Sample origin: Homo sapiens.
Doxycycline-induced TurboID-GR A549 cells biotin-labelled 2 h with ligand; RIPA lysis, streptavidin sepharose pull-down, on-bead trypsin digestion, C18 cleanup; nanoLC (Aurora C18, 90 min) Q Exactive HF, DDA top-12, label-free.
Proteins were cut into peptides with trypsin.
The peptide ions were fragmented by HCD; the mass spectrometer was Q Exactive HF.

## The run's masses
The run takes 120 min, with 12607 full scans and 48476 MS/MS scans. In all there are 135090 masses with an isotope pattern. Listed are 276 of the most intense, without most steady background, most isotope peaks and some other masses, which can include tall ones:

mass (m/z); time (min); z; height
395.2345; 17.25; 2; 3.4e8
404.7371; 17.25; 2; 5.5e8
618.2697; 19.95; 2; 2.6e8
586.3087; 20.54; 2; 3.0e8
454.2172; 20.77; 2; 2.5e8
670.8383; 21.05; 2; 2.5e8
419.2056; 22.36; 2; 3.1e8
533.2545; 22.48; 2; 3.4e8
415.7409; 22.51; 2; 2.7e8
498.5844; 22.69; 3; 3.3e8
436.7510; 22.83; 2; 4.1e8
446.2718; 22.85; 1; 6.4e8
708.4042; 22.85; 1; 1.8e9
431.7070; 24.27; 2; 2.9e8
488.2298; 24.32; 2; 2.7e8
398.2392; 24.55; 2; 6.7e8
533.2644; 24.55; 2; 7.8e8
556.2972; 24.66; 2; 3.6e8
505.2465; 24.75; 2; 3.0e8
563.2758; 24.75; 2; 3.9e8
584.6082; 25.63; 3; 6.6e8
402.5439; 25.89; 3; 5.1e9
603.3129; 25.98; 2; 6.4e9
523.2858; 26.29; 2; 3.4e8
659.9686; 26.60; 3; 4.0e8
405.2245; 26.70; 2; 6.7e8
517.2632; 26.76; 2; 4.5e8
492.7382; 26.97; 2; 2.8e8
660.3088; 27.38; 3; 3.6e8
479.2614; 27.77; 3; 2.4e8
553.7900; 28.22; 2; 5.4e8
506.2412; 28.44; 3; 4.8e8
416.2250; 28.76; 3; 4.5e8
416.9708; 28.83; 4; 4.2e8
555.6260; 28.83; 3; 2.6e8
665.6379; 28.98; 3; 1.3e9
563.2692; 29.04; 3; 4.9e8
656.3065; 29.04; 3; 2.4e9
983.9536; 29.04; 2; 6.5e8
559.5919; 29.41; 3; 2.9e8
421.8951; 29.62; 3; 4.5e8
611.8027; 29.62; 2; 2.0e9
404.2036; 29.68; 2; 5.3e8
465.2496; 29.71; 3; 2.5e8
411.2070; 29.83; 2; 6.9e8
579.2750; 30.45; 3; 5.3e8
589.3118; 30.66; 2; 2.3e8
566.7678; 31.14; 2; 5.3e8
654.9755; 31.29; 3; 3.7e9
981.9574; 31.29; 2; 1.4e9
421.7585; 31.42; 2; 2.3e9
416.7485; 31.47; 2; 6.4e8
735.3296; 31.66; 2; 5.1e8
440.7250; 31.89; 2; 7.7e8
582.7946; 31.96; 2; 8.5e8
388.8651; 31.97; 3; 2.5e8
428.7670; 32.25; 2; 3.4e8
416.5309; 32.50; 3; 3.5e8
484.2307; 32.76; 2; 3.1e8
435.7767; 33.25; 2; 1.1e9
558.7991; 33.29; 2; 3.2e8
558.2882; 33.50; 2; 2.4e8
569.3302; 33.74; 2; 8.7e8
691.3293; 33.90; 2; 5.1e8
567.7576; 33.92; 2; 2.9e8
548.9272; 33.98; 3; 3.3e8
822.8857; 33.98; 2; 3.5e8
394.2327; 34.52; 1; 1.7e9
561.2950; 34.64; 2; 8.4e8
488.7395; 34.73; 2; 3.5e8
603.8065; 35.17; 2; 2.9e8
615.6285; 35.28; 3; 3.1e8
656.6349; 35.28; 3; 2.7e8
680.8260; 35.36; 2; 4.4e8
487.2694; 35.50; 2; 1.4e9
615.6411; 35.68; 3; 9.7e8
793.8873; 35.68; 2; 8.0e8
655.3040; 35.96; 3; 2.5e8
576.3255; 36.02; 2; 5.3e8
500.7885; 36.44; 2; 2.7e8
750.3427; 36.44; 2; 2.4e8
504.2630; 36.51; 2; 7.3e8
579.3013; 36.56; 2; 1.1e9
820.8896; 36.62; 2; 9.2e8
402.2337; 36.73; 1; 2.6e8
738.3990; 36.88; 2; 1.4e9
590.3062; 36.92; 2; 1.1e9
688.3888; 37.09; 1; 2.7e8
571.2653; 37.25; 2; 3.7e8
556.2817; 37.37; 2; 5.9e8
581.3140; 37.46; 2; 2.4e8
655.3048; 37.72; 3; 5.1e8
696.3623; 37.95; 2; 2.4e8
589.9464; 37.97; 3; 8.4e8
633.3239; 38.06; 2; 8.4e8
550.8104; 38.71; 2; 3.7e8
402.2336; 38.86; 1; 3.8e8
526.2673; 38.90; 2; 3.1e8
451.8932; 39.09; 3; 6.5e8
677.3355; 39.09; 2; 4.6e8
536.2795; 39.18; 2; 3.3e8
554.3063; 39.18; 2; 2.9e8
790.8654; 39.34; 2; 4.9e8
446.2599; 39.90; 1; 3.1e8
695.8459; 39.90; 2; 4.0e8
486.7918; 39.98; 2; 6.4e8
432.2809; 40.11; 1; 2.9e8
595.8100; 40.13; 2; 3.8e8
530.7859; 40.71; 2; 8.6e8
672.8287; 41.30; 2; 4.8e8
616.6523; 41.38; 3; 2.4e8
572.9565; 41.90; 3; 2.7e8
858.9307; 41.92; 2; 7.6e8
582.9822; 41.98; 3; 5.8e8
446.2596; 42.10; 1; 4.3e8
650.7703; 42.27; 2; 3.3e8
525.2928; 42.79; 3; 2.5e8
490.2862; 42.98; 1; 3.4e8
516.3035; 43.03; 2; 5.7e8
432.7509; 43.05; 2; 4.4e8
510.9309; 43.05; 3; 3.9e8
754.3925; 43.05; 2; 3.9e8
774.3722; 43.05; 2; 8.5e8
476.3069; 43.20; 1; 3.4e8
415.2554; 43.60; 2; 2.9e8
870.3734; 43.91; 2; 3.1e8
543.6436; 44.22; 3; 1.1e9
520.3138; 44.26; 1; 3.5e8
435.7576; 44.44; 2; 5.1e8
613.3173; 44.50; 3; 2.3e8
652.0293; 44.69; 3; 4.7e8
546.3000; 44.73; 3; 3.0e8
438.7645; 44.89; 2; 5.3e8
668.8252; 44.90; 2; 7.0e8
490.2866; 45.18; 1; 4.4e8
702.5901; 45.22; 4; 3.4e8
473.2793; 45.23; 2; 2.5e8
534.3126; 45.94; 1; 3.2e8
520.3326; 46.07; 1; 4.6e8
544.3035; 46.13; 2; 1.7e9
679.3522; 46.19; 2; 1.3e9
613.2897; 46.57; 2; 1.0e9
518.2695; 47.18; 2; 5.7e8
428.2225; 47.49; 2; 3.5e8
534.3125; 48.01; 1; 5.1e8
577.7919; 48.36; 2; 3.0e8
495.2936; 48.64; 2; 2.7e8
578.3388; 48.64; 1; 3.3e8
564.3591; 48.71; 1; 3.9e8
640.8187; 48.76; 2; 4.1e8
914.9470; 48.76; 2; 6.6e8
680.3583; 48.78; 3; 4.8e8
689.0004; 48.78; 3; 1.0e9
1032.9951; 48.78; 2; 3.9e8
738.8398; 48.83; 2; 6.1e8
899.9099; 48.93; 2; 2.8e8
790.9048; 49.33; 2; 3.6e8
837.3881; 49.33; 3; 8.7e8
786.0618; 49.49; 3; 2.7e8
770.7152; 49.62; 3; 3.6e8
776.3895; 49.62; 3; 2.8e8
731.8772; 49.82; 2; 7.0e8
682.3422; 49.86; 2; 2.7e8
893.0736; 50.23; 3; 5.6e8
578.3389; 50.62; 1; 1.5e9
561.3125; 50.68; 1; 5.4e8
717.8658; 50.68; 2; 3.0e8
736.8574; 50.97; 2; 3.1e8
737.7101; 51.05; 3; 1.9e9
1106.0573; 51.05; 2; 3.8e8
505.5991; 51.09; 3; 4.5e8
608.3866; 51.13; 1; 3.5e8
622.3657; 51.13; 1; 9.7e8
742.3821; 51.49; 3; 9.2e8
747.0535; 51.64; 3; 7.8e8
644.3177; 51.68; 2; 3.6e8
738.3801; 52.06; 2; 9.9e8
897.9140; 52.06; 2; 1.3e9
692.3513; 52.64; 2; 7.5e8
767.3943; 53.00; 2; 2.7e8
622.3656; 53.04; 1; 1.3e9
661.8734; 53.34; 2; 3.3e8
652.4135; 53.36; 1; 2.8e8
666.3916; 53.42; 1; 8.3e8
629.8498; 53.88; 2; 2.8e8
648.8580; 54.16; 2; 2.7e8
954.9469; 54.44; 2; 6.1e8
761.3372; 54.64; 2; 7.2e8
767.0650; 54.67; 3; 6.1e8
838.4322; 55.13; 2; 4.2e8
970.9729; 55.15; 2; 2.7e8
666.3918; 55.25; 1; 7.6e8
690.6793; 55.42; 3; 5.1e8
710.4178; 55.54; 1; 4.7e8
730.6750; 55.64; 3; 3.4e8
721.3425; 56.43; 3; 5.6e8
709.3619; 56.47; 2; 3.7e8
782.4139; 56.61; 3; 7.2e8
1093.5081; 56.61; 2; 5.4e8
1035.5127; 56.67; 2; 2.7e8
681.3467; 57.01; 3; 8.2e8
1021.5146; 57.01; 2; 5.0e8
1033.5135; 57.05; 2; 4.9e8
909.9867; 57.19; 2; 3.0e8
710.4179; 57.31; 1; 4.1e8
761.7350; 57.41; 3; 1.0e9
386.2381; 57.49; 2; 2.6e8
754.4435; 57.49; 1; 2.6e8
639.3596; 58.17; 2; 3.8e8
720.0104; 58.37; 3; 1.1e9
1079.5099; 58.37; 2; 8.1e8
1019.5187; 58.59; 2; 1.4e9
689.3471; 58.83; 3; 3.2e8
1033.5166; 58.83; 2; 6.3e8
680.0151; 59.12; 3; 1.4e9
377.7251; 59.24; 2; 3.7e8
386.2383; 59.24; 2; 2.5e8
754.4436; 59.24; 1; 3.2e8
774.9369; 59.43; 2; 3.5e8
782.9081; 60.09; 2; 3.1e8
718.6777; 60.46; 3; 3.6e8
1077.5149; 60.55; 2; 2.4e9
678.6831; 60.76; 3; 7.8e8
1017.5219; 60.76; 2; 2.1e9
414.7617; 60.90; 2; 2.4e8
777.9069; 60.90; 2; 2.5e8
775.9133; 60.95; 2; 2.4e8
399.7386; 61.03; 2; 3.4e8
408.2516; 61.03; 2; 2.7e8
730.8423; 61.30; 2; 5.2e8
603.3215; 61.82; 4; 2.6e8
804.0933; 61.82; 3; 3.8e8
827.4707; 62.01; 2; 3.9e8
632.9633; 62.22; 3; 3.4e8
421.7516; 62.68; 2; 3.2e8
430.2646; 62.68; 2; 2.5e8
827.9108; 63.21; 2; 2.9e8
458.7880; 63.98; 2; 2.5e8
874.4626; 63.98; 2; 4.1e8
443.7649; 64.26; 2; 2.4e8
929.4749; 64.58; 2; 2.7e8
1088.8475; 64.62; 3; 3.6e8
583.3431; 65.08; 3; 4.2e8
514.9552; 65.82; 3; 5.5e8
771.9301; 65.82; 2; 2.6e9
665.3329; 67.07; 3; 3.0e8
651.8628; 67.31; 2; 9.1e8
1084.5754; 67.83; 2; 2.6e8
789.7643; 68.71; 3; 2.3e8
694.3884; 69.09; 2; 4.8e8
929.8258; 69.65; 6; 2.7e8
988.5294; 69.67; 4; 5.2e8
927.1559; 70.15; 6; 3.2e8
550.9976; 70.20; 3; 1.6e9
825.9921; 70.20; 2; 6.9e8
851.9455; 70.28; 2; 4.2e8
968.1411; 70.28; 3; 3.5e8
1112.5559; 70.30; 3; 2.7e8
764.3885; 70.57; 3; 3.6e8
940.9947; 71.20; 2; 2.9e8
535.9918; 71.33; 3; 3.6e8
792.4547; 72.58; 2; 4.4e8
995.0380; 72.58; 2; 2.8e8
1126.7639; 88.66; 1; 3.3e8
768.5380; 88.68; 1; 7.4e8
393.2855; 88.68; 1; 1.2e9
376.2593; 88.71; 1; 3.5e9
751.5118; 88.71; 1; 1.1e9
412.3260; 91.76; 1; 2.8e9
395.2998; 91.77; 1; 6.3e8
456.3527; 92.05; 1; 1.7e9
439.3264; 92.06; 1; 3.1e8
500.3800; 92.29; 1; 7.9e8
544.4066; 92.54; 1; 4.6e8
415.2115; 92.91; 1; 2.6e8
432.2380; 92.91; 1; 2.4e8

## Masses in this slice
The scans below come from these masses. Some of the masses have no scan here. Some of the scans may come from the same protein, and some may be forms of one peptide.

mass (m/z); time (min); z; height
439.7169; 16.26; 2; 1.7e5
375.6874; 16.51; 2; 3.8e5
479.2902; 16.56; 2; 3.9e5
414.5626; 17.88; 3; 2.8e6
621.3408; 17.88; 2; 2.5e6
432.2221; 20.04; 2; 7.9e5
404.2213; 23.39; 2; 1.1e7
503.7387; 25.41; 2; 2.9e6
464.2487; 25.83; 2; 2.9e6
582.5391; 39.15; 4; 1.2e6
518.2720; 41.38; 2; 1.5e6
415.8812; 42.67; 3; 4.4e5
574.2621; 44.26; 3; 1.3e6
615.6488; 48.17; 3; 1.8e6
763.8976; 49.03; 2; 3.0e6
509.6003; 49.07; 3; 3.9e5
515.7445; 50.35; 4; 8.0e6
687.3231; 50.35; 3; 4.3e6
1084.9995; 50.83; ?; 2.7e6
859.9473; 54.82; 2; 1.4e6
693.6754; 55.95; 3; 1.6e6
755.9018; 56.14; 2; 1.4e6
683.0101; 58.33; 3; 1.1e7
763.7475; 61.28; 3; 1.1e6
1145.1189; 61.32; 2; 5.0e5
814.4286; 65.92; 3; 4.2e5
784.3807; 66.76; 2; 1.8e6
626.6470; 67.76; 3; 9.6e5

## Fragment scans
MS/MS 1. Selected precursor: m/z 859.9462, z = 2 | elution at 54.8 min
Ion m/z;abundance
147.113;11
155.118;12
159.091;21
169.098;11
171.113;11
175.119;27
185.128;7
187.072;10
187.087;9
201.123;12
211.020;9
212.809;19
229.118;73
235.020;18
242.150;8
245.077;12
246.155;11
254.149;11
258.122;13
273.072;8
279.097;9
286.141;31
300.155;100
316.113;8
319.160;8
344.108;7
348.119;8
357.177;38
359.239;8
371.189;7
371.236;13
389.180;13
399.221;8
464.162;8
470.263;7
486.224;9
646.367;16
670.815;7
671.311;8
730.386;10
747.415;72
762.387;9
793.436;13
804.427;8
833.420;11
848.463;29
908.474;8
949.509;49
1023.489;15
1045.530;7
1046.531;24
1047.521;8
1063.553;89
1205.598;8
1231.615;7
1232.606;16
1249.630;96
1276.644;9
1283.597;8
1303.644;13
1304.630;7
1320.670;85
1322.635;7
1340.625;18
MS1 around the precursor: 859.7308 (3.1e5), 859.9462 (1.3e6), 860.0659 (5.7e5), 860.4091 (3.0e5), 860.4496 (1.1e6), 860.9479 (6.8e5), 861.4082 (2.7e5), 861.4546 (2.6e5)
Candidates, best first: {"IDAVAWNTTPYQLAR": "high, 99%"}
Source protein: Threonine--tRNA ligase, mitochondrial (TARS2, Q9BW92)
Peak labels: b3 at 300.155, y10 at 1249.630, y9 at 1063.553, y11 at 1320.670, b2 at 229.118, y6 at 747.415, y8 at 949.509, internal DAVA at 357.177, internal DAV at 286.141, y7 at 848.463, y1 at 175.119, y9-NH3 at 1046.531, imm W at 159.091, internal PYQ at 389.180, y11-NH3 at 1303.644, internal AW at 258.122, a2 at 201.123, y2 at 246.155, internal AV at 171.113, y6-NH3 at 730.386, internal DA at 187.072, internal QL at 242.150, b4 at 399.221, y3 at 359.239, internal LA at 185.128, b5 at 470.263, y10-H2O at 1231.615

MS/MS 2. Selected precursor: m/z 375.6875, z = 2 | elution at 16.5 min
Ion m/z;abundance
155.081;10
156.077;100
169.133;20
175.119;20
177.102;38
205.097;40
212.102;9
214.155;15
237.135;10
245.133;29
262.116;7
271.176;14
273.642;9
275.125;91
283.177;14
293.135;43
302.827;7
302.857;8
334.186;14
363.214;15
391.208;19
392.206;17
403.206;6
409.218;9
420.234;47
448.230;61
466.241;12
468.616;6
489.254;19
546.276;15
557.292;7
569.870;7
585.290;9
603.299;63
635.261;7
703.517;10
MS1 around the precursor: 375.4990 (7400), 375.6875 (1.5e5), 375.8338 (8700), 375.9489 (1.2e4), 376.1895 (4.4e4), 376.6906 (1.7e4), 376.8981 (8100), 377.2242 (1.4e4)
Candidates, best first: {"FGGPVHH": "high, 99%"}
Source protein: ELAV-like protein 1 (ELAVL1, Q15717)
Peak labels: y1 at 156.077, y2-H2O at 275.125, y6 at 603.299, y2 at 293.135, b2 at 205.097, a2 at 177.102, y4(2+) at 245.133, y4 at 489.254, internal GPVH at 391.208, y3 at 392.206, y5 at 546.276, internal PVH at 334.186, internal VH at 237.135, internal GP at 155.081, internal GGP at 212.102, y5(2+) at 273.642, b3 at 262.116

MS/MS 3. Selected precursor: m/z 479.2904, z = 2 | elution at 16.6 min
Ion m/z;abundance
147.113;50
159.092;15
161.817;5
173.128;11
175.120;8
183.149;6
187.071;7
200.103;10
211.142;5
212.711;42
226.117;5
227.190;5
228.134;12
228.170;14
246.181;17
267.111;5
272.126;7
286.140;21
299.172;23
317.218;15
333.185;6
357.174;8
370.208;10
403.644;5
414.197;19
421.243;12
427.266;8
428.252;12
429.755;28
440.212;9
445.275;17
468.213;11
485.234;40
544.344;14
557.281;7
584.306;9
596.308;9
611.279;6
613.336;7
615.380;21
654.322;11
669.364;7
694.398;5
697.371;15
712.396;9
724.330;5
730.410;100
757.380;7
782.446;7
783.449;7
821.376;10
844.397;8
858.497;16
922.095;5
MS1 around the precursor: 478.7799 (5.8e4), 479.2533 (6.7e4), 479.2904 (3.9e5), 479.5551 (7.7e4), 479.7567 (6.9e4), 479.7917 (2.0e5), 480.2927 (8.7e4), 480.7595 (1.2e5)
Candidates, best first: {"VKDAVQAVK": "high, 99%"}
Source protein: Protein odr-4 homolog (ODR4, Q5SWX8)
Peak labels: y7 at 730.410, y1 at 147.113, y8(2+) at 429.755, internal AVQ at 299.172, y6 at 615.380, internal DAV at 286.140, internal DAVQ at 414.197, y2 at 246.181, y4 at 445.275, y8 at 858.497, y3 at 317.218, b2 at 228.170, y5 at 544.344, y4-NH3 at 428.252, y8-NH3(2+) at 421.243, internal VQ at 228.134, internal QA at 200.103, internal AVQA at 370.208, b7 at 712.396, y4-H2O at 427.266, internal DA at 187.071, b2-NH3 at 211.142

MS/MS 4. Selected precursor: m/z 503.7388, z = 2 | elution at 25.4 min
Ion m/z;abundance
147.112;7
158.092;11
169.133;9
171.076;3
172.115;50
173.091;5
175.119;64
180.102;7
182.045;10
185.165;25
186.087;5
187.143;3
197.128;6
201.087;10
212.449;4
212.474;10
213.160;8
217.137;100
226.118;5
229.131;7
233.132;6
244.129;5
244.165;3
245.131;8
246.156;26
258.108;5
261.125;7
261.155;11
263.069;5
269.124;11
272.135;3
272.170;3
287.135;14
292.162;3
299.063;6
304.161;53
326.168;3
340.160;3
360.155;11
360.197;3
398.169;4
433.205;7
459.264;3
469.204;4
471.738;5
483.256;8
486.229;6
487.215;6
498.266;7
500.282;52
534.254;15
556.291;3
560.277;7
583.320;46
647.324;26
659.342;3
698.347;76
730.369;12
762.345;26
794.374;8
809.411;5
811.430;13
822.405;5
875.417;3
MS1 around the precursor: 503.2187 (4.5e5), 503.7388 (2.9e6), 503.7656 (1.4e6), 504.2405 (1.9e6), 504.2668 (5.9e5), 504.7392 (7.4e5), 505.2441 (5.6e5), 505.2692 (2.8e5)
Candidates, best first: {"MIDM[+15.9949]PVER": "high, 99%"}
Source protein: RNA-binding protein with serine-rich domain 1 (RNPS1, Q15287)
Peak labels: a2 at 217.137, y6-CH4SO at 698.347, y1 at 175.119, y2 at 304.161, y4 at 500.282, y5-CH4SO at 583.320, y6 at 762.345, y5 at 647.324, y2-NH3 at 287.135, y7-CH4SO at 811.430, b3 at 360.155, y1-NH3 at 158.092, internal PV-CO at 169.133, y4-NH3 at 483.256, b2 at 245.131, internal PV at 197.128, parent-CH4SO(2+) at 471.738, internal DM[+15.9949] at 263.069, internal PVE at 326.168

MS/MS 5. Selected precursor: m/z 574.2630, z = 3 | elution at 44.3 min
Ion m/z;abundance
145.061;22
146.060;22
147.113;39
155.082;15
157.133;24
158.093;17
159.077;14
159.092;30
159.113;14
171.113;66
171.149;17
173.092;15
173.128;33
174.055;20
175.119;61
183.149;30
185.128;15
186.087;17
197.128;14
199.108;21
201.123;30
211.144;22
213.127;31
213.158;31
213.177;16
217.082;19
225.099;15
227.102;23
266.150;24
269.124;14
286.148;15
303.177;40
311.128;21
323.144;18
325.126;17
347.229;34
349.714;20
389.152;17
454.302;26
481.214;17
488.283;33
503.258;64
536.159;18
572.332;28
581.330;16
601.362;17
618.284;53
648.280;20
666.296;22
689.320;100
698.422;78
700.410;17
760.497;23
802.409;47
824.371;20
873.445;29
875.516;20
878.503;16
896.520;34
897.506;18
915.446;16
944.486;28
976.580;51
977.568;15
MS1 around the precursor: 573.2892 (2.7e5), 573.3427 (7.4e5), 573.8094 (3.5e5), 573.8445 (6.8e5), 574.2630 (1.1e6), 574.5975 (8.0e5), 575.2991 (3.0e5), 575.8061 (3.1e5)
Candidates, best first: {"QC[+119.0041]ANLQAAIADAEQR": "fairly high, 85%", "something else": "very low, 15%"}
Source protein: Keratin, type II cytoskeletal 6A (KRT6A, P02538) (or a close relative), a common contaminant
Peak labels: y6 at 689.320, y4 at 503.258, y1 at 175.119, y5 at 618.284, y7 at 802.409, y2 at 303.177, y8 at 873.445, y9 at 944.486, b4 at 536.159, y1-NH3 at 158.093, y2-NH3 at 286.148

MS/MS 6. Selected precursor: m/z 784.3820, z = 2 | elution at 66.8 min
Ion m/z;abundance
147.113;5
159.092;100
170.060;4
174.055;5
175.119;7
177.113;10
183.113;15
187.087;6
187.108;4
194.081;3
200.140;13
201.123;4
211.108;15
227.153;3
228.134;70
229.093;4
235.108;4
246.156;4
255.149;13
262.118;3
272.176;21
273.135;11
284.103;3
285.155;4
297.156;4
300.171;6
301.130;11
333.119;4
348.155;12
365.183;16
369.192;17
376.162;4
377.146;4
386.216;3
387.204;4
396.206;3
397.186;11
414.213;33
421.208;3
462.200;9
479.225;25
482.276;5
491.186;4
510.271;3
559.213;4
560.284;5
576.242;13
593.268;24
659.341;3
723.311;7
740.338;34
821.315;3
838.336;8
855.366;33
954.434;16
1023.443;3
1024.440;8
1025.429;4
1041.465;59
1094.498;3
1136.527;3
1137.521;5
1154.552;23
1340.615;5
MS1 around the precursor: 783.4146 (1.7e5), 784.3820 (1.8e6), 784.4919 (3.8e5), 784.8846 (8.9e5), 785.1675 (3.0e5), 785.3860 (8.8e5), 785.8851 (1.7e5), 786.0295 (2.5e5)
Candidates, best first: {"LNWLSVDFNNW[+31.9898]K": "fairly high, 90%"}
Source protein: Prostaglandin E synthase 3 (PTGES3, Q15185)
Peak labels: imm W at 159.092, b2 at 228.134, y8 at 1041.465, y5 at 740.338, y6 at 855.366, b3 at 414.213, y3 at 479.225, y4 at 593.268, y9 at 1154.552, internal WL-CO at 272.176, internal WLS-H2O at 369.192, y2 at 365.183, y7 at 954.434, internal LS-H2O at 183.113, b2-NH3 at 211.108, y4-NH3 at 576.242, a2 at 200.140, y2-NH3 at 348.155, internal NW-CO at 273.135, b3-NH3 at 397.186, internal NW at 301.130, y3-NH3 at 462.200, y6-NH3 at 838.336, y8-NH3 at 1024.440, y5-NH3 at 723.311, internal WL at 300.171, y1 at 147.113, y9-NH3 at 1137.521, internal DFN at 377.146, internal SV at 187.108, internal NW[+31.9898] at 333.119, internal WLS at 387.204, internal NN at 229.093, internal DFNN at 491.186, internal LS at 201.123, internal FNN at 376.162, b4-NH3 at 510.271, b3-H2O at 396.206, internal FN at 262.118, a3 at 386.216

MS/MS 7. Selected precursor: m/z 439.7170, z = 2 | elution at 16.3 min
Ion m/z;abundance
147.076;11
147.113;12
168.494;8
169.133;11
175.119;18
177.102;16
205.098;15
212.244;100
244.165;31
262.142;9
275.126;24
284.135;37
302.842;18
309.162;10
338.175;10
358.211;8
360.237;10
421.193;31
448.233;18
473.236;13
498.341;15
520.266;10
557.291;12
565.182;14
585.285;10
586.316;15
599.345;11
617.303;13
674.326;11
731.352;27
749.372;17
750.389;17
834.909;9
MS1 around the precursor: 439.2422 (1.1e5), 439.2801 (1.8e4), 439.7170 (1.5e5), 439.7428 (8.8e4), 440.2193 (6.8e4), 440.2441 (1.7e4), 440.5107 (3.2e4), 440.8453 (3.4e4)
Compared with scan 2, this peptide measures about 128.06 Da heavier. Recurring here: scan 2's b2. Moved by the same mass, divided by the ion's charge: scan 2's y1 to 284.135 (y2 here), y2 to 421.193 (y3 here), y3 to 520.266 (y4 here), y4 to 617.303 (y5 here), y4(2+) to 309.162 (y5(2+) here).
Candidates, best first: {"FGGPVHHQ": "high, 99%"}
Source protein: ELAV-like protein 1 (ELAVL1, Q15717)
Peak labels: y2 at 284.135, y3 at 421.193, y7 at 731.352, a2 at 177.102, b2 at 205.098, y5 at 617.303, y1 at 147.076, y6 at 674.326, y4 at 520.266, y5(2+) at 309.162

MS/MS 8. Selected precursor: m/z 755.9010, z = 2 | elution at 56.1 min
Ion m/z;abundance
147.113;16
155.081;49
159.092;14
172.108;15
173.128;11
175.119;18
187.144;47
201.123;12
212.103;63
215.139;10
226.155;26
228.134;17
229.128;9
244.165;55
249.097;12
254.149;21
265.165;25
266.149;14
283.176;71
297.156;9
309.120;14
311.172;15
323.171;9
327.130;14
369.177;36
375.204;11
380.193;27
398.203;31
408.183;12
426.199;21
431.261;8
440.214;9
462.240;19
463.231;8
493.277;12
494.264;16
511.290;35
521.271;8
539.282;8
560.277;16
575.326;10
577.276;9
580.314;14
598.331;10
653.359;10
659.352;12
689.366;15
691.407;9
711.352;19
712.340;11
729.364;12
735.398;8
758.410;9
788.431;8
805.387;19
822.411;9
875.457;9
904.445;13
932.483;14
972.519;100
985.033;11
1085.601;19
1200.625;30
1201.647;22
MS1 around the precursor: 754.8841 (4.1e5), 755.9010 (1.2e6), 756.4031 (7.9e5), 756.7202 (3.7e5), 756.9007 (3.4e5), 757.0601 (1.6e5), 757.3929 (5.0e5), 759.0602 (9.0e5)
Candidates, best first: {"GPGVDLPSVNLSMPK": "high, 99%"}
Source protein: Neuroblast differentiation-associated protein AHNAK (AHNAK, Q09666)
Peak labels: y9 at 972.519, a4 at 283.176, b3 at 212.103, y2 at 244.165, b2 at 155.081, internal PGVD at 369.177, a6 at 511.290, a5 at 398.203, y11 at 1200.625, y2-H2O at 226.155, b5 at 426.199, internal PGV at 254.149, y10 at 1085.601, y4 at 462.240, y1 at 147.113, y6 at 689.366, b4 at 311.172, b5-H2O at 408.183, y3 at 375.204, y5 at 575.326, y8 at 875.457, b6-H2O at 521.271, b6 at 539.282, y7 at 788.431

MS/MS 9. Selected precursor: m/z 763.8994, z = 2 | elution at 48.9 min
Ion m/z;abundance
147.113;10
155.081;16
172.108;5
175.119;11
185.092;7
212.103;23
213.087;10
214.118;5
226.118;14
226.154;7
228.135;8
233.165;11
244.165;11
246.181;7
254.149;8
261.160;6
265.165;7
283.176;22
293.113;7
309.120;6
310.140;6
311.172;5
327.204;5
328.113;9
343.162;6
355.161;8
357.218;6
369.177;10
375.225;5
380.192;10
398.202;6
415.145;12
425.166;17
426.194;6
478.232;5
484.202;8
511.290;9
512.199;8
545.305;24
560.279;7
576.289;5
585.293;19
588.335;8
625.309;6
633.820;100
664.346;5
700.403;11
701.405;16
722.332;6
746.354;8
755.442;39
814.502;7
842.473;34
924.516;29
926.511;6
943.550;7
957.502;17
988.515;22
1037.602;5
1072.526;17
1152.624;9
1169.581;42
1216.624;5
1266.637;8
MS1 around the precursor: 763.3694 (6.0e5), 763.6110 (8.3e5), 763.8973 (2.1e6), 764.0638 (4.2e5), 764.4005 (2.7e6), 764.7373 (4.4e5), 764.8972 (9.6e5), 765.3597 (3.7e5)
Candidates, best first: {"LFPPDDSPLPVSSR": "fairly high, 90%"}
Source protein: Serine/arginine-rich splicing factor 11 (SRSF11, Q05519)
Peak labels: y12(2+) at 633.820, y11 at 1169.581, y7 at 755.442, y8 at 842.473, y5 at 545.305, y11(2+) at 585.293, internal PPDD at 425.166, y9 at 957.502, y10 at 1072.526, internal PDDS at 415.145, y1 at 175.119, a2 at 233.165, internal PD at 213.087, internal PDD at 328.113, y12 at 1266.637, internal PPDDS at 512.199, internal SP at 185.092, b2 at 261.160, internal PPD at 310.140, y12-NH3(2+) at 625.309, y11-H2O(2+) at 576.289

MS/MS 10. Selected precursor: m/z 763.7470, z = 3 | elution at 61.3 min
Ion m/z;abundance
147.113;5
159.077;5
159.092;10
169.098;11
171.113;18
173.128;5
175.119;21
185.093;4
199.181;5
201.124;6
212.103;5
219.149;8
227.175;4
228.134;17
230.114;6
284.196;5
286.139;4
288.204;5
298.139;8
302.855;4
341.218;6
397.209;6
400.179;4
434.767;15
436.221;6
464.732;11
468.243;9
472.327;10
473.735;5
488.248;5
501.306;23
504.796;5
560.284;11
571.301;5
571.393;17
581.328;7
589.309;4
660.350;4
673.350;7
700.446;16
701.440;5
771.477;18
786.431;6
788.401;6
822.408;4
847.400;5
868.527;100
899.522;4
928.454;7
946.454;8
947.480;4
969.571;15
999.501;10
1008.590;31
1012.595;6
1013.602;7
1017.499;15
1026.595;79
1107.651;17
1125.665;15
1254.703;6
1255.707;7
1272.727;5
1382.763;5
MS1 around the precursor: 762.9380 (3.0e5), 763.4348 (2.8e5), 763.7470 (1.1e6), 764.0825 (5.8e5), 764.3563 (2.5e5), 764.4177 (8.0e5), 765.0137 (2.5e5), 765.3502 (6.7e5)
Candidates, best first: {"AVIGM[+15.9949]TAGATGAFVGTPAEVALIR": "high, 99%"}
Source protein: Mitochondrial 2-oxoglutarate/malate carrier protein (SLC25A11, Q02978)
Peak labels: y8 at 868.527, y10 at 1026.595, y10-H2O at 1008.590, y1 at 175.119, b2 at 171.113, y7 at 771.477, y11-H2O at 1107.651, y5 at 571.393, y6 at 700.446, y11 at 1125.665, b12 at 1017.499, y8(2+) at 434.767, y9 at 969.571, internal PA at 169.098, y4 at 472.327, b12-H2O at 999.501, internal PAEVA at 468.243, b11 at 946.454, internal PAE at 298.139, b11-H2O at 928.454, y12-NH3 at 1255.707, internal PAEVAL at 581.328, internal TAG at 230.114, b9 at 788.401, y12-H2O at 1254.703, b4 at 341.218, internal PAEV at 397.209, y10-H2O(2+) at 504.796, y14-H2O at 1382.763, internal TG at 159.077, b5 at 488.248, y2 at 288.204, internal TAG-H2O at 212.103, y12 at 1272.727, b3 at 284.196, b6-H2O at 571.301, internal LI-CO at 199.181, b6 at 589.309, internal LI at 227.175, b7 at 660.350

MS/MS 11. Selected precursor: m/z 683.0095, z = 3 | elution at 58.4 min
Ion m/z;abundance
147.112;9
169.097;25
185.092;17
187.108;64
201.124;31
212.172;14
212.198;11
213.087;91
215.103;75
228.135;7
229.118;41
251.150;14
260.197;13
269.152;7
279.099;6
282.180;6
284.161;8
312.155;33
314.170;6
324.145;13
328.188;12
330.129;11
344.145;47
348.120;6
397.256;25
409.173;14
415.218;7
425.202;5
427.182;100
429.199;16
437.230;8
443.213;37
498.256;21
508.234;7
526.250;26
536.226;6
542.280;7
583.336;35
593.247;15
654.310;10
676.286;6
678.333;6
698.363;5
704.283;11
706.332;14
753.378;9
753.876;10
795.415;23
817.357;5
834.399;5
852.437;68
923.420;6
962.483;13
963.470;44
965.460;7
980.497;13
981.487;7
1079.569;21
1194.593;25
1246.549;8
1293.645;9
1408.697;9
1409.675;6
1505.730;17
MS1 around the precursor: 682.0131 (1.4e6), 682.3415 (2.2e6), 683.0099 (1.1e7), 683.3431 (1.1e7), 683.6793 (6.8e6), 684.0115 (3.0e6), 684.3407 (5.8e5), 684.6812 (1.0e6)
Candidates, best first: {"VDIDVPDVDVQGPDWHLK": "high, 99%"}
Source protein: Neuroblast differentiation-associated protein AHNAK (AHNAK, Q09666)
Peak labels: internal DVPD at 427.182, internal PD at 213.087, b2 at 215.103, y7 at 852.437, a2 at 187.108, internal DID at 344.145, y8-NH3 at 963.470, internal DI at 229.118, b4 at 443.213, y4 at 583.336, internal DVP at 312.155, internal DI-CO at 201.124, internal PDVDV at 526.250, y3 at 397.256, y10 at 1194.593, y6 at 795.415, y9 at 1079.569, y13 at 1505.730, internal PD-CO at 185.092, internal DVDV at 429.199, internal HL at 251.150, y8-H2O at 962.483, y2 at 260.197, y8 at 980.497, internal WH at 324.145, b3 at 328.188, internal DVD at 330.129, y13(2+) iso1 at 753.876, internal PDVDVQ at 654.310, y12 at 1408.697, y1 at 147.112, y13(2+) at 753.378, internal WHL at 437.230, b5 at 542.280, a4 at 415.218, internal VQ at 228.135, internal PDWH at 536.226, internal VDV at 314.170, y5 at 698.363, b4-H2O at 425.202

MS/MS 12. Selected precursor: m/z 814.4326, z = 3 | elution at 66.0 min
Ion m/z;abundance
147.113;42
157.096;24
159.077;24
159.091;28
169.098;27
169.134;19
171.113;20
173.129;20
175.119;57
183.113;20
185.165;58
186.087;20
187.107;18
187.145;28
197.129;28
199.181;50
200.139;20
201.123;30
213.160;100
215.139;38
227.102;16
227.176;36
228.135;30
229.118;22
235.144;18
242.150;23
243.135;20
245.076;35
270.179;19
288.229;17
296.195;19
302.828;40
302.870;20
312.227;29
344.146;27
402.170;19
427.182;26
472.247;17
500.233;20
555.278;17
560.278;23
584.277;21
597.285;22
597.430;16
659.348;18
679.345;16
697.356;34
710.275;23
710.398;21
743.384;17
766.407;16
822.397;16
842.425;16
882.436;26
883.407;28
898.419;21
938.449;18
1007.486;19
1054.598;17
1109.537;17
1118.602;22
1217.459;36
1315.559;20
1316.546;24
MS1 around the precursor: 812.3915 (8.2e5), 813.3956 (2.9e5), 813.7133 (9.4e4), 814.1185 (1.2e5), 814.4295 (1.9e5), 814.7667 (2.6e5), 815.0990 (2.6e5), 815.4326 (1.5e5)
Candidates, best first: none found

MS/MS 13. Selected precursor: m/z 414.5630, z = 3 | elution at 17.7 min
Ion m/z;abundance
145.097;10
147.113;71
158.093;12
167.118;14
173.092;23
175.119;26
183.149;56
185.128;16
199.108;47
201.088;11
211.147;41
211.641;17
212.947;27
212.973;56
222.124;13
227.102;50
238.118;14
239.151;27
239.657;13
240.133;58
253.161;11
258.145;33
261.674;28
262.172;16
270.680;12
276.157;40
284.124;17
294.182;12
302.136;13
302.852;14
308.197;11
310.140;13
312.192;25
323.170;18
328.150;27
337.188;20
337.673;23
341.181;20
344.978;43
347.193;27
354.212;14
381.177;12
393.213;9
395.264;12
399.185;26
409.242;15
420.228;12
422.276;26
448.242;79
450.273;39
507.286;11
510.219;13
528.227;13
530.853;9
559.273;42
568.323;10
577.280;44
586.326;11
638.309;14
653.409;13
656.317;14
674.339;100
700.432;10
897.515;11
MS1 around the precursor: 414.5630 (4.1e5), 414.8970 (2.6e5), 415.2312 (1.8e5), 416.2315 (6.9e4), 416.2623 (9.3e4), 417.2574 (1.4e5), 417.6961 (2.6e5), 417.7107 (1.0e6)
Candidates, best first: {"QKPITPETAEK": "high, 99%"}
Source protein: Cell division control protein 42 homolog (CDC42, P60953)
Peak labels: y6 at 674.339, y4 at 448.242, y1 at 147.113, b2-NH3 at 240.133, y5 at 577.280, y5-H2O at 559.273, y2 at 276.157, b4-NH3 at 450.273, y2-H2O at 258.145, internal TPE at 328.150, b2-H2O at 239.151, y3 at 347.193, internal PIT at 312.192, y6(2+) at 337.673, b3-NH3 at 337.188, internal ETA-H2O at 284.124, b3 at 354.212, internal TPE-H2O at 310.140, internal ETA at 302.136, internal PIT-H2O at 294.182

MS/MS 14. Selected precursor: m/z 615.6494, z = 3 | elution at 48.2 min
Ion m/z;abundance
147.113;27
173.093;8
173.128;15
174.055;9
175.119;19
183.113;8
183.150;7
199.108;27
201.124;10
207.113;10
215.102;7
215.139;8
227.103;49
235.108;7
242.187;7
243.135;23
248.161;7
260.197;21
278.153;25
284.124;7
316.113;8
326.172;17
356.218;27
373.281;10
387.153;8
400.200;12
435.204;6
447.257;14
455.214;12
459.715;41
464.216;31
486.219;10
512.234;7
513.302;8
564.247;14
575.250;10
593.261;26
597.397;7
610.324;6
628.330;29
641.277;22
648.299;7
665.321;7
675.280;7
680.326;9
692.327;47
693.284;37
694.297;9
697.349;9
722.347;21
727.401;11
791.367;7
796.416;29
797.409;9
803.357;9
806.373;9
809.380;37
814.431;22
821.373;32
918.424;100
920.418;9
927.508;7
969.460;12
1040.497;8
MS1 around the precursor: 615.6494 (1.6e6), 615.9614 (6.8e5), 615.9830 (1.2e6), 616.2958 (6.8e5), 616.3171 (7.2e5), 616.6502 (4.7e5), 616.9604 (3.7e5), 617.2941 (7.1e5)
Candidates, best first: {"LKGDVDVSLPEVEGEMK": "high, 99%"}
Source protein: Neuroblast differentiation-associated protein AHNAK (AHNAK, Q09666)
Peak labels: y8 at 918.424, internal PE at 227.103, y6 at 692.327, y8(2+) at 459.715, y7 at 821.373, y4 at 464.216, b8-H2O at 796.416, b6 at 628.330, y1 at 147.113, b4-NH3(2+) at 199.108, y5 at 593.261, y2 at 278.153, b8 at 814.431, internal PEVEGE at 641.277, internal PEV at 326.172, internal SL-CO at 173.128, internal PEVE at 455.214, b7 at 727.401, internal SL at 201.124, y5-H2O at 575.250, y7-H2O at 803.357, b8-NH3 at 797.409, b5 at 513.302, internal GDVD at 387.153, internal SL-H2O at 183.113, internal EGE at 316.113, b2 at 242.187, b9 at 927.508, internal DV at 215.102, internal PEVEG at 512.234, b6-H2O at 610.324

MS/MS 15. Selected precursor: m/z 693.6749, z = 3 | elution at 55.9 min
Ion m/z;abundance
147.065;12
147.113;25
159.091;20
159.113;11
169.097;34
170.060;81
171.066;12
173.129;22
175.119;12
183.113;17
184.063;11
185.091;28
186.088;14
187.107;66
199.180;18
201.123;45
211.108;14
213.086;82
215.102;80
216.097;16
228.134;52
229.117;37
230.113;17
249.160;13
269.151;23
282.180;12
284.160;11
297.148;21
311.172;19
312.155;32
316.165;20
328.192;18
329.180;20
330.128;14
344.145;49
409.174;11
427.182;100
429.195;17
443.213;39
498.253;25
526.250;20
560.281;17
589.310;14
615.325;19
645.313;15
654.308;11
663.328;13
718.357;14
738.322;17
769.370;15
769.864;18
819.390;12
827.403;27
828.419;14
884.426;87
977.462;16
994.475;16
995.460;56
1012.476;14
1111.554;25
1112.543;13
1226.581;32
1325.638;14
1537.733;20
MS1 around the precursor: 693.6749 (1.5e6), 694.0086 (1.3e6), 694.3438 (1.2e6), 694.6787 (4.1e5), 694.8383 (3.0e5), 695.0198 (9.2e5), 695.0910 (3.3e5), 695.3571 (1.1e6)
Relative to scan 11, the neutral mass is about 32.00 Da heavier. Recurring here: that scan's b2, b3, b4 and y1. Shifted by that mass: that scan's y4 to 615.325, y6 to 827.403, y7 to 884.426, y8 to 1012.476, y9 to 1111.554.
Candidates, best first: {"VDIDVPDVDVQGPDW[+31.9898]HLK": "fairly high, 85%", "something else": "very low, 15%"}
Source protein: Neuroblast differentiation-associated protein AHNAK (AHNAK, Q09666)
Peak labels: internal DVPD at 427.182, y7 at 884.426, b2 at 215.102, a2 at 187.107, y8-NH3 at 995.460, internal DID at 344.145, b4 at 443.213, y10 at 1226.581, internal DVP at 312.155, y6 at 827.403, y1 at 147.113, y9 at 1111.554, internal PDVDV at 526.250, imm W at 159.091, y13 at 1537.733, y4 at 615.325, b3 at 328.192, internal DVDV at 429.195, y8-H2O at 994.475, y13(2+) at 769.370, y11 at 1325.638, internal DVD at 330.128, y8 at 1012.476, y11(2+) at 663.328, internal PDVDVQ at 654.308

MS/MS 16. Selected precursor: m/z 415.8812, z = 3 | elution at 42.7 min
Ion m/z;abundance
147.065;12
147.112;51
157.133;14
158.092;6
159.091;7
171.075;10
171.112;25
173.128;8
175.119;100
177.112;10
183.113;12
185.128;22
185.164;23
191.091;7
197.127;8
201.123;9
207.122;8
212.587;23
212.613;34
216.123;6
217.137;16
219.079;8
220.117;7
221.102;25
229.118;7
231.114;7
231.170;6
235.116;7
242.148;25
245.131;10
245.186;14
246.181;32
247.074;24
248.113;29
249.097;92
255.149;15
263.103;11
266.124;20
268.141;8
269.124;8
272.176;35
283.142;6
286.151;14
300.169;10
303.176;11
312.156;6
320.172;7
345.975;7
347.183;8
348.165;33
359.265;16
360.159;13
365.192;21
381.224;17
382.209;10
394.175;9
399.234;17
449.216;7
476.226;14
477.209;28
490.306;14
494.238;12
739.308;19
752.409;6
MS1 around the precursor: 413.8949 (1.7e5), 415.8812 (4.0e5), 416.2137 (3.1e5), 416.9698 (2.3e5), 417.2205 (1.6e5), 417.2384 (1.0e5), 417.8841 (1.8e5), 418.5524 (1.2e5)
Candidates, best first: {"QHVEFDMLVK": "high, 99%"}
Source protein: Integrator complex subunit 13 (INTS13, Q9NVM9)
Peak labels: b2-NH3 at 249.097, y1 at 147.112, b3-NH3 at 348.165, y2 at 246.181, b2-H2O at 248.113, b4-NH3 at 477.209, b3 at 365.192, b2 at 266.124, b6-NH3 at 739.308, y3 at 359.265, b4-H2O at 476.226, y4 at 490.306, internal DML at 360.159, b4 at 494.238, b3-H2O at 347.183, y6 at 752.409

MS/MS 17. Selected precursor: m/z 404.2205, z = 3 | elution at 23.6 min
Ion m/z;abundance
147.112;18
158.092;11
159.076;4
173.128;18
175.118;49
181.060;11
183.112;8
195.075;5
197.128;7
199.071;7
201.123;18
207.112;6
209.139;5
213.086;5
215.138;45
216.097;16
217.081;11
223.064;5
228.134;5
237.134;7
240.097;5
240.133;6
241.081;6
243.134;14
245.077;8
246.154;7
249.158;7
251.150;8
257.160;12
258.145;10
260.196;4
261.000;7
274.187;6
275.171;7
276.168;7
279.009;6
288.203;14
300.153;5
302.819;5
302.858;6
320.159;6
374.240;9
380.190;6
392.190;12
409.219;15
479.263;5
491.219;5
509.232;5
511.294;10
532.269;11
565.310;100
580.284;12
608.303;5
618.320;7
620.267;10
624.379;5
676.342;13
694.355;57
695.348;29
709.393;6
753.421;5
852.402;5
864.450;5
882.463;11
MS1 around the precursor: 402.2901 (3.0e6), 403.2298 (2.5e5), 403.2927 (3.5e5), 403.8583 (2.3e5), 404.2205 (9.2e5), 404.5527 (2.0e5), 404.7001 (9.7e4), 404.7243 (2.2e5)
Candidates, best first: {"LSQEELHVQK": "high, 99%"}
Source protein: tRNA (uracil-5-)-methyltransferase homolog B (TRMT2B, Q96GJ1)
Peak labels: y1 at 147.112, b2 at 201.123, a2 at 173.128, y2-H2O at 257.160, y7 at 882.463, y2-NH3 at 258.145, y4 at 511.294, y3 at 374.240, b2-H2O at 183.112, y2 at 275.171, y5 at 624.379, y6 at 753.421, y7-H2O at 864.450

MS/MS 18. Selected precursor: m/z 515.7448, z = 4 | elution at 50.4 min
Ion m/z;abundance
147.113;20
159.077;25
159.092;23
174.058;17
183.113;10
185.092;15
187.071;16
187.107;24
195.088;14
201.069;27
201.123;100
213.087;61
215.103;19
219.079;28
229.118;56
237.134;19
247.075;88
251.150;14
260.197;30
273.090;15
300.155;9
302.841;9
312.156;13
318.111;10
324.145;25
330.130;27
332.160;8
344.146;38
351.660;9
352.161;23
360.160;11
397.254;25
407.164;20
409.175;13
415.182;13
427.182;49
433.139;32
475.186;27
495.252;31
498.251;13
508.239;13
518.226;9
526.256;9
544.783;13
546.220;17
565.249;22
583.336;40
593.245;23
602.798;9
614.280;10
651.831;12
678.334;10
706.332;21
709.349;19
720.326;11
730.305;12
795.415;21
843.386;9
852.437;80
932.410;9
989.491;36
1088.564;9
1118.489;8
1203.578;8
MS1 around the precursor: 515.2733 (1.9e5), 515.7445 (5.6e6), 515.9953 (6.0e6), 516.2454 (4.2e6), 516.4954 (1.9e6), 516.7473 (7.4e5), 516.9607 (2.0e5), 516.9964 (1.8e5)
Candidates, best first: {"MDIDAPDVDVHGPDWHLK": "high, 99%"}
Source protein: Neuroblast differentiation-associated protein AHNAK (AHNAK, Q09666)
Peak labels: b2 at 247.075, y7 at 852.437, internal PDVD at 427.182, y4 at 583.336, internal DID at 344.146, y8 at 989.491, y8(2+) at 495.252, y2 at 260.197, a2 at 219.079, internal DVD at 330.130, b4 at 475.186, y3 at 397.254, imm W at 159.092, internal DVH at 352.161, y6 at 795.415, y1 at 147.113, y12(2+) at 709.349, b5 at 546.220, internal PDV at 312.156, internal DIDA at 415.182, y9(2+) at 544.783, y11(2+) at 651.831, b14-H2O(2+) at 730.305, b3 at 360.160, y9 at 1088.564, a5 at 518.226, internal IDA at 300.155, a3 at 332.160, y10 at 1203.578

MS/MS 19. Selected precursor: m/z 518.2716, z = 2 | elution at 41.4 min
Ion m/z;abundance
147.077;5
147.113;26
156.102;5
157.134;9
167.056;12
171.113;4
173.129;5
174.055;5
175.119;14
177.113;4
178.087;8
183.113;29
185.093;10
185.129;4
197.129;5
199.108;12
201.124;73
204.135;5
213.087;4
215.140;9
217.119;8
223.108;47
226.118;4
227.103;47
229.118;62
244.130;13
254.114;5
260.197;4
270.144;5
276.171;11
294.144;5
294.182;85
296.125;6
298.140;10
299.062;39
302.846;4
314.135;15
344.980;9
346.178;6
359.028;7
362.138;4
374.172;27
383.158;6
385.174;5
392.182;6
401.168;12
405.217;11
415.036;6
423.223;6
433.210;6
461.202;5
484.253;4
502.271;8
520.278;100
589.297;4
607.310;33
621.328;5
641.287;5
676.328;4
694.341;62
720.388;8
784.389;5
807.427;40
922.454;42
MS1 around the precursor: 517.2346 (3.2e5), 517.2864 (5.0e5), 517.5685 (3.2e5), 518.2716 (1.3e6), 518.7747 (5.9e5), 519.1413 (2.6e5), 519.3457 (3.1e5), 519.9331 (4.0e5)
Candidates, best first: {"IDISSPEFK": "high, 99%"}
Source protein: Neuroblast differentiation-associated protein AHNAK (AHNAK, Q09666)
Peak labels: y4 at 520.278, y2 at 294.182, a2 at 201.124, y6 at 694.341, b2 at 229.118, internal PE at 227.103, y8 at 922.454, y7 at 807.427, y5 at 607.310, internal PEF at 374.172, y1 at 147.113, internal SPE at 314.135, internal SSPE at 401.168, internal PE-CO at 199.108, y2-H2O at 276.171, y3-H2O at 405.217, internal SP at 185.093, y4-H2O at 502.271, y3 at 423.223, internal SPE-H2O at 296.125, internal SPEF at 461.202, y6-H2O at 676.328, y5-H2O at 589.297

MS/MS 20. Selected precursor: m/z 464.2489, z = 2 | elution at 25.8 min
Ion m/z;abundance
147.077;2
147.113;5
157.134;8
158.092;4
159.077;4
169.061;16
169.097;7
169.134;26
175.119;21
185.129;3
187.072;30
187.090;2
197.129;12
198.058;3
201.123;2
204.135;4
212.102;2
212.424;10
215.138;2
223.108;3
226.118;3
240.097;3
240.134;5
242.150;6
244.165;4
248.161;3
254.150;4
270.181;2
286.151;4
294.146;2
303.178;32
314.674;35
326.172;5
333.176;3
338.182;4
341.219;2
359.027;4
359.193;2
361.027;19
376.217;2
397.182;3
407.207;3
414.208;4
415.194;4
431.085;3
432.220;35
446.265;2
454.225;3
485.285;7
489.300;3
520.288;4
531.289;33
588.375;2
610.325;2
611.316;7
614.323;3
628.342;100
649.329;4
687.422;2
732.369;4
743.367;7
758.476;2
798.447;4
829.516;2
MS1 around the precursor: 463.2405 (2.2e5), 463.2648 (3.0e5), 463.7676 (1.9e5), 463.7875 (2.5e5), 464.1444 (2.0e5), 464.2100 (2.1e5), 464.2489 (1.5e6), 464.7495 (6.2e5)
Candidates, best first: {"EGLPVEQR": "high, 99%"}
Source protein: Alpha-ketoglutarate-dependent dioxygenase FTO (FTO, Q9C0B1)
Peak labels: y5 at 628.342, y3 at 432.220, y5(2+) at 314.674, y4 at 531.289, y2 at 303.178, b2 at 187.072, internal PV-CO at 169.134, y1 at 175.119, b2-H2O at 169.061, internal PV at 197.129, y5-NH3 at 611.316, internal PVE at 326.172, y2-NH3 at 286.151, a2 at 159.077, y7 at 798.447, y3-H2O at 414.208, y1-NH3 at 158.092, y3-NH3 at 415.194, y5-H2O at 610.325

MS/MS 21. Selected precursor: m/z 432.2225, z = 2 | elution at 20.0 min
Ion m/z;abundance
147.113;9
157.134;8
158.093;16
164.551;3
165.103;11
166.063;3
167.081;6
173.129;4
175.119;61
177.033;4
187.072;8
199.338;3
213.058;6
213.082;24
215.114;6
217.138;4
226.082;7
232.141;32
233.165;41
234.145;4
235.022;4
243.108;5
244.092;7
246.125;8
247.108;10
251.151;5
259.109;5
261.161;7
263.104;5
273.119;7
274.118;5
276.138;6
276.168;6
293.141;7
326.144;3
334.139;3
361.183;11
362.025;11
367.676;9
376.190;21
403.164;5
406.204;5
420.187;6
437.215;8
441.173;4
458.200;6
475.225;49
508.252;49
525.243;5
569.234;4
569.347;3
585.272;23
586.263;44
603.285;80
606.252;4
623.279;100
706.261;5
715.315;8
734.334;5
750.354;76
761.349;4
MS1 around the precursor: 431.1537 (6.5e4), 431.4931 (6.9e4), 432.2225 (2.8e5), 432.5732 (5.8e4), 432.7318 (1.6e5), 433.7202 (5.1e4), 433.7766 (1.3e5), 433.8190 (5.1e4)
Candidates, best first: {"IFQNEGR": "high, 99%"}
Source protein: Peroxisomal carnitine O-octanoyltransferase (CROT, Q9UKG9)
Peak labels: y5 at 603.285, y6 at 750.354, y1 at 175.119, y4 at 475.225, y5-NH3 at 586.263, a2 at 233.165, y2 at 232.141, y5-H2O at 585.272, y1-NH3 at 158.093, y3 at 361.183, internal EG at 187.072, b2 at 261.161, internal NE at 244.092, internal NE-H2O at 226.082, y5-H2O(2+) at 293.141, y2-NH3 at 215.114, y4-NH3 at 458.200, internal QN at 243.108

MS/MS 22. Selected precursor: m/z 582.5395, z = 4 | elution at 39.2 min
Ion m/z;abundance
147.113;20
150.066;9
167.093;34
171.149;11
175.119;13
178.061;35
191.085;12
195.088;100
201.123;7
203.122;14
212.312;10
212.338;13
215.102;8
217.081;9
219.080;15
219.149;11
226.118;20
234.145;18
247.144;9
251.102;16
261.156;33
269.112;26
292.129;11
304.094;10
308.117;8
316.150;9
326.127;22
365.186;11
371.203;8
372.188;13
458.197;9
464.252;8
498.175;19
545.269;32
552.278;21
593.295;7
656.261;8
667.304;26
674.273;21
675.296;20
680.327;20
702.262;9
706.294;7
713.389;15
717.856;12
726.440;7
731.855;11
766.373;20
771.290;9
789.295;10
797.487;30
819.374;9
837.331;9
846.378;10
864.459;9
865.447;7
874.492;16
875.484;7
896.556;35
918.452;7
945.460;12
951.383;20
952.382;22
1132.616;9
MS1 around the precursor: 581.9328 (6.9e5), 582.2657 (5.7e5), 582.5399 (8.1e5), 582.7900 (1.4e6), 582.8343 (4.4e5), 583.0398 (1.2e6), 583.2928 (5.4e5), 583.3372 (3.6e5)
Candidates, best first: {"GHMGDFGSIHRPGIVVDYQNK": "high, 99%"}
Source protein: DBIRD complex subunit ZNF326 (ZNF326, Q5BKZ1)
Peak labels: b2 at 195.088, a2 at 167.093, y2 at 261.156, y5 at 667.304, b3 at 326.127, a7 at 674.273, y4 at 552.278, y1 at 147.113, y6 at 766.373, b5 at 498.175, y12(2+) at 713.389, y3-NH3 at 372.188, b14(2+) at 731.855, internal FGS at 292.129, internal MGD at 304.094, b8 at 789.295, b8-H2O at 771.290, b7 at 702.262, y3-H2O at 371.203, b3-H2O at 308.117, y7 at 865.447

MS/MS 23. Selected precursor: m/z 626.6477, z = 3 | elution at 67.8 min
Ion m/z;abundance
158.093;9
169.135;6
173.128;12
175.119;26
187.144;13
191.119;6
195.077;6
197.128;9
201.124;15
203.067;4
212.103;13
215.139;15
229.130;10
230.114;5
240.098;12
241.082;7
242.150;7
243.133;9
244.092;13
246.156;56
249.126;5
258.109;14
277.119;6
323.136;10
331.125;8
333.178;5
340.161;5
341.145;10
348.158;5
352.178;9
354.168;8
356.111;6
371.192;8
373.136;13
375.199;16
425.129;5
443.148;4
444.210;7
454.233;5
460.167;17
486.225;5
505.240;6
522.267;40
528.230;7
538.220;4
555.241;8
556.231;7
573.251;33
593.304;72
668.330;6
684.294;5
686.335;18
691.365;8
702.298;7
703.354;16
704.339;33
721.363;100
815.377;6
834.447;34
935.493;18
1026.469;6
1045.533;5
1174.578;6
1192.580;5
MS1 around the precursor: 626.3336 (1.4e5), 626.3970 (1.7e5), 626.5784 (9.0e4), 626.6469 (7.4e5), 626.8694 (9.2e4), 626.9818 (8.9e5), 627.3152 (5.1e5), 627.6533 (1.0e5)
Candidates, best first: {"QLEEVSLETRAQAM[+15.9949]EK": "low, 40%", "EQIDIFEGIKDSQAQR selected as M+1": "very low, 15%", "something else": "low, 45%"}
Source protein: Centromere-associated protein E (CENPE, Q02224), if the peptide is right
Peak labels (first sequence): b10(2+) at 593.304, b6 at 686.335, b3 at 371.192, b3-NH3 at 354.168, b2 at 242.150, b6-H2O at 668.330, y10-H2O at 1174.578

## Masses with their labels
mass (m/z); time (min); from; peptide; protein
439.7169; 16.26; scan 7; FGGPVHHQ; ELAVL1
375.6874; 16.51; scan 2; FGGPVHH; ELAVL1
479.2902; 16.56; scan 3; VKDAVQAVK; ODR4
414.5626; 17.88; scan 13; QKPITPETAEK; CDC42
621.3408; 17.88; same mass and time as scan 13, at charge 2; QKPITPETAEK; CDC42
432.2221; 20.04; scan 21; IFQNEGR; CROT
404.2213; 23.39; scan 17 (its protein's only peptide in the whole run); LSQEELHVQK; TRMT2B (rests on one peptide)
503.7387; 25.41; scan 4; MIDM[+15.9949]PVER; RNPS1
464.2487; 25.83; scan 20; EGLPVEQR; FTO
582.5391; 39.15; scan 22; GHMGDFGSIHRPGIVVDYQNK; ZNF326
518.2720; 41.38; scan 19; IDISSPEFK; AHNAK
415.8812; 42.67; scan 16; QHVEFDMLVK; INTS13
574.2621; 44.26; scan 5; QC[+119.0041]ANLQAAIADAEQR; KRT6A (or a close relative), a contaminant
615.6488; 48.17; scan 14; LKGDVDVSLPEVEGEMK; AHNAK
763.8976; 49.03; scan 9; LFPPDDSPLPVSSR; SRSF11
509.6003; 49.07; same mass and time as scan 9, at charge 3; LFPPDDSPLPVSSR; SRSF11
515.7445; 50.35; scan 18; MDIDAPDVDVHGPDWHLK; AHNAK
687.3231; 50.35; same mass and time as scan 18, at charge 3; MDIDAPDVDVHGPDWHLK; AHNAK
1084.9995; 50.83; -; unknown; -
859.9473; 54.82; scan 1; IDAVAWNTTPYQLAR; TARS2
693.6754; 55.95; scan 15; VDIDVPDVDVQGPDW[+31.9898]HLK; AHNAK
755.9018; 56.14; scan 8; GPGVDLPSVNLSMPK; AHNAK
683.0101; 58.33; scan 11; VDIDVPDVDVQGPDWHLK; AHNAK
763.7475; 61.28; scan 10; AVIGM[+15.9949]TAGATGAFVGTPAEVALIR; SLC25A11
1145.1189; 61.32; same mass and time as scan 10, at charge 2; AVIGM[+15.9949]TAGATGAFVGTPAEVALIR; SLC25A11
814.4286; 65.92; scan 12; unknown; -
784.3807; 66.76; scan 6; LNWLSVDFNNW[+31.9898]K; PTGES3
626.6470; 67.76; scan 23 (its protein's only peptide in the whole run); QLEEVSLETRAQAM[+15.9949]EK (only a guess); CENPE, if the peptide is right (rests on one peptide)

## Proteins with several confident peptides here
- Scans 2 and 7: 2 peptides of ELAV-like protein 1 (ELAVL1, Q15717). These scans cover residues 207-214 of its 326 residues.
- Scans 8, 11, 14, 15, 18 and 19: 5 peptides of Neuroblast differentiation-associated protein AHNAK (AHNAK, Q09666). These scans cover residues 173-181, 1337-1353, 2030-2047, 4170-4187 and 5282-5296 of its 5890 residues.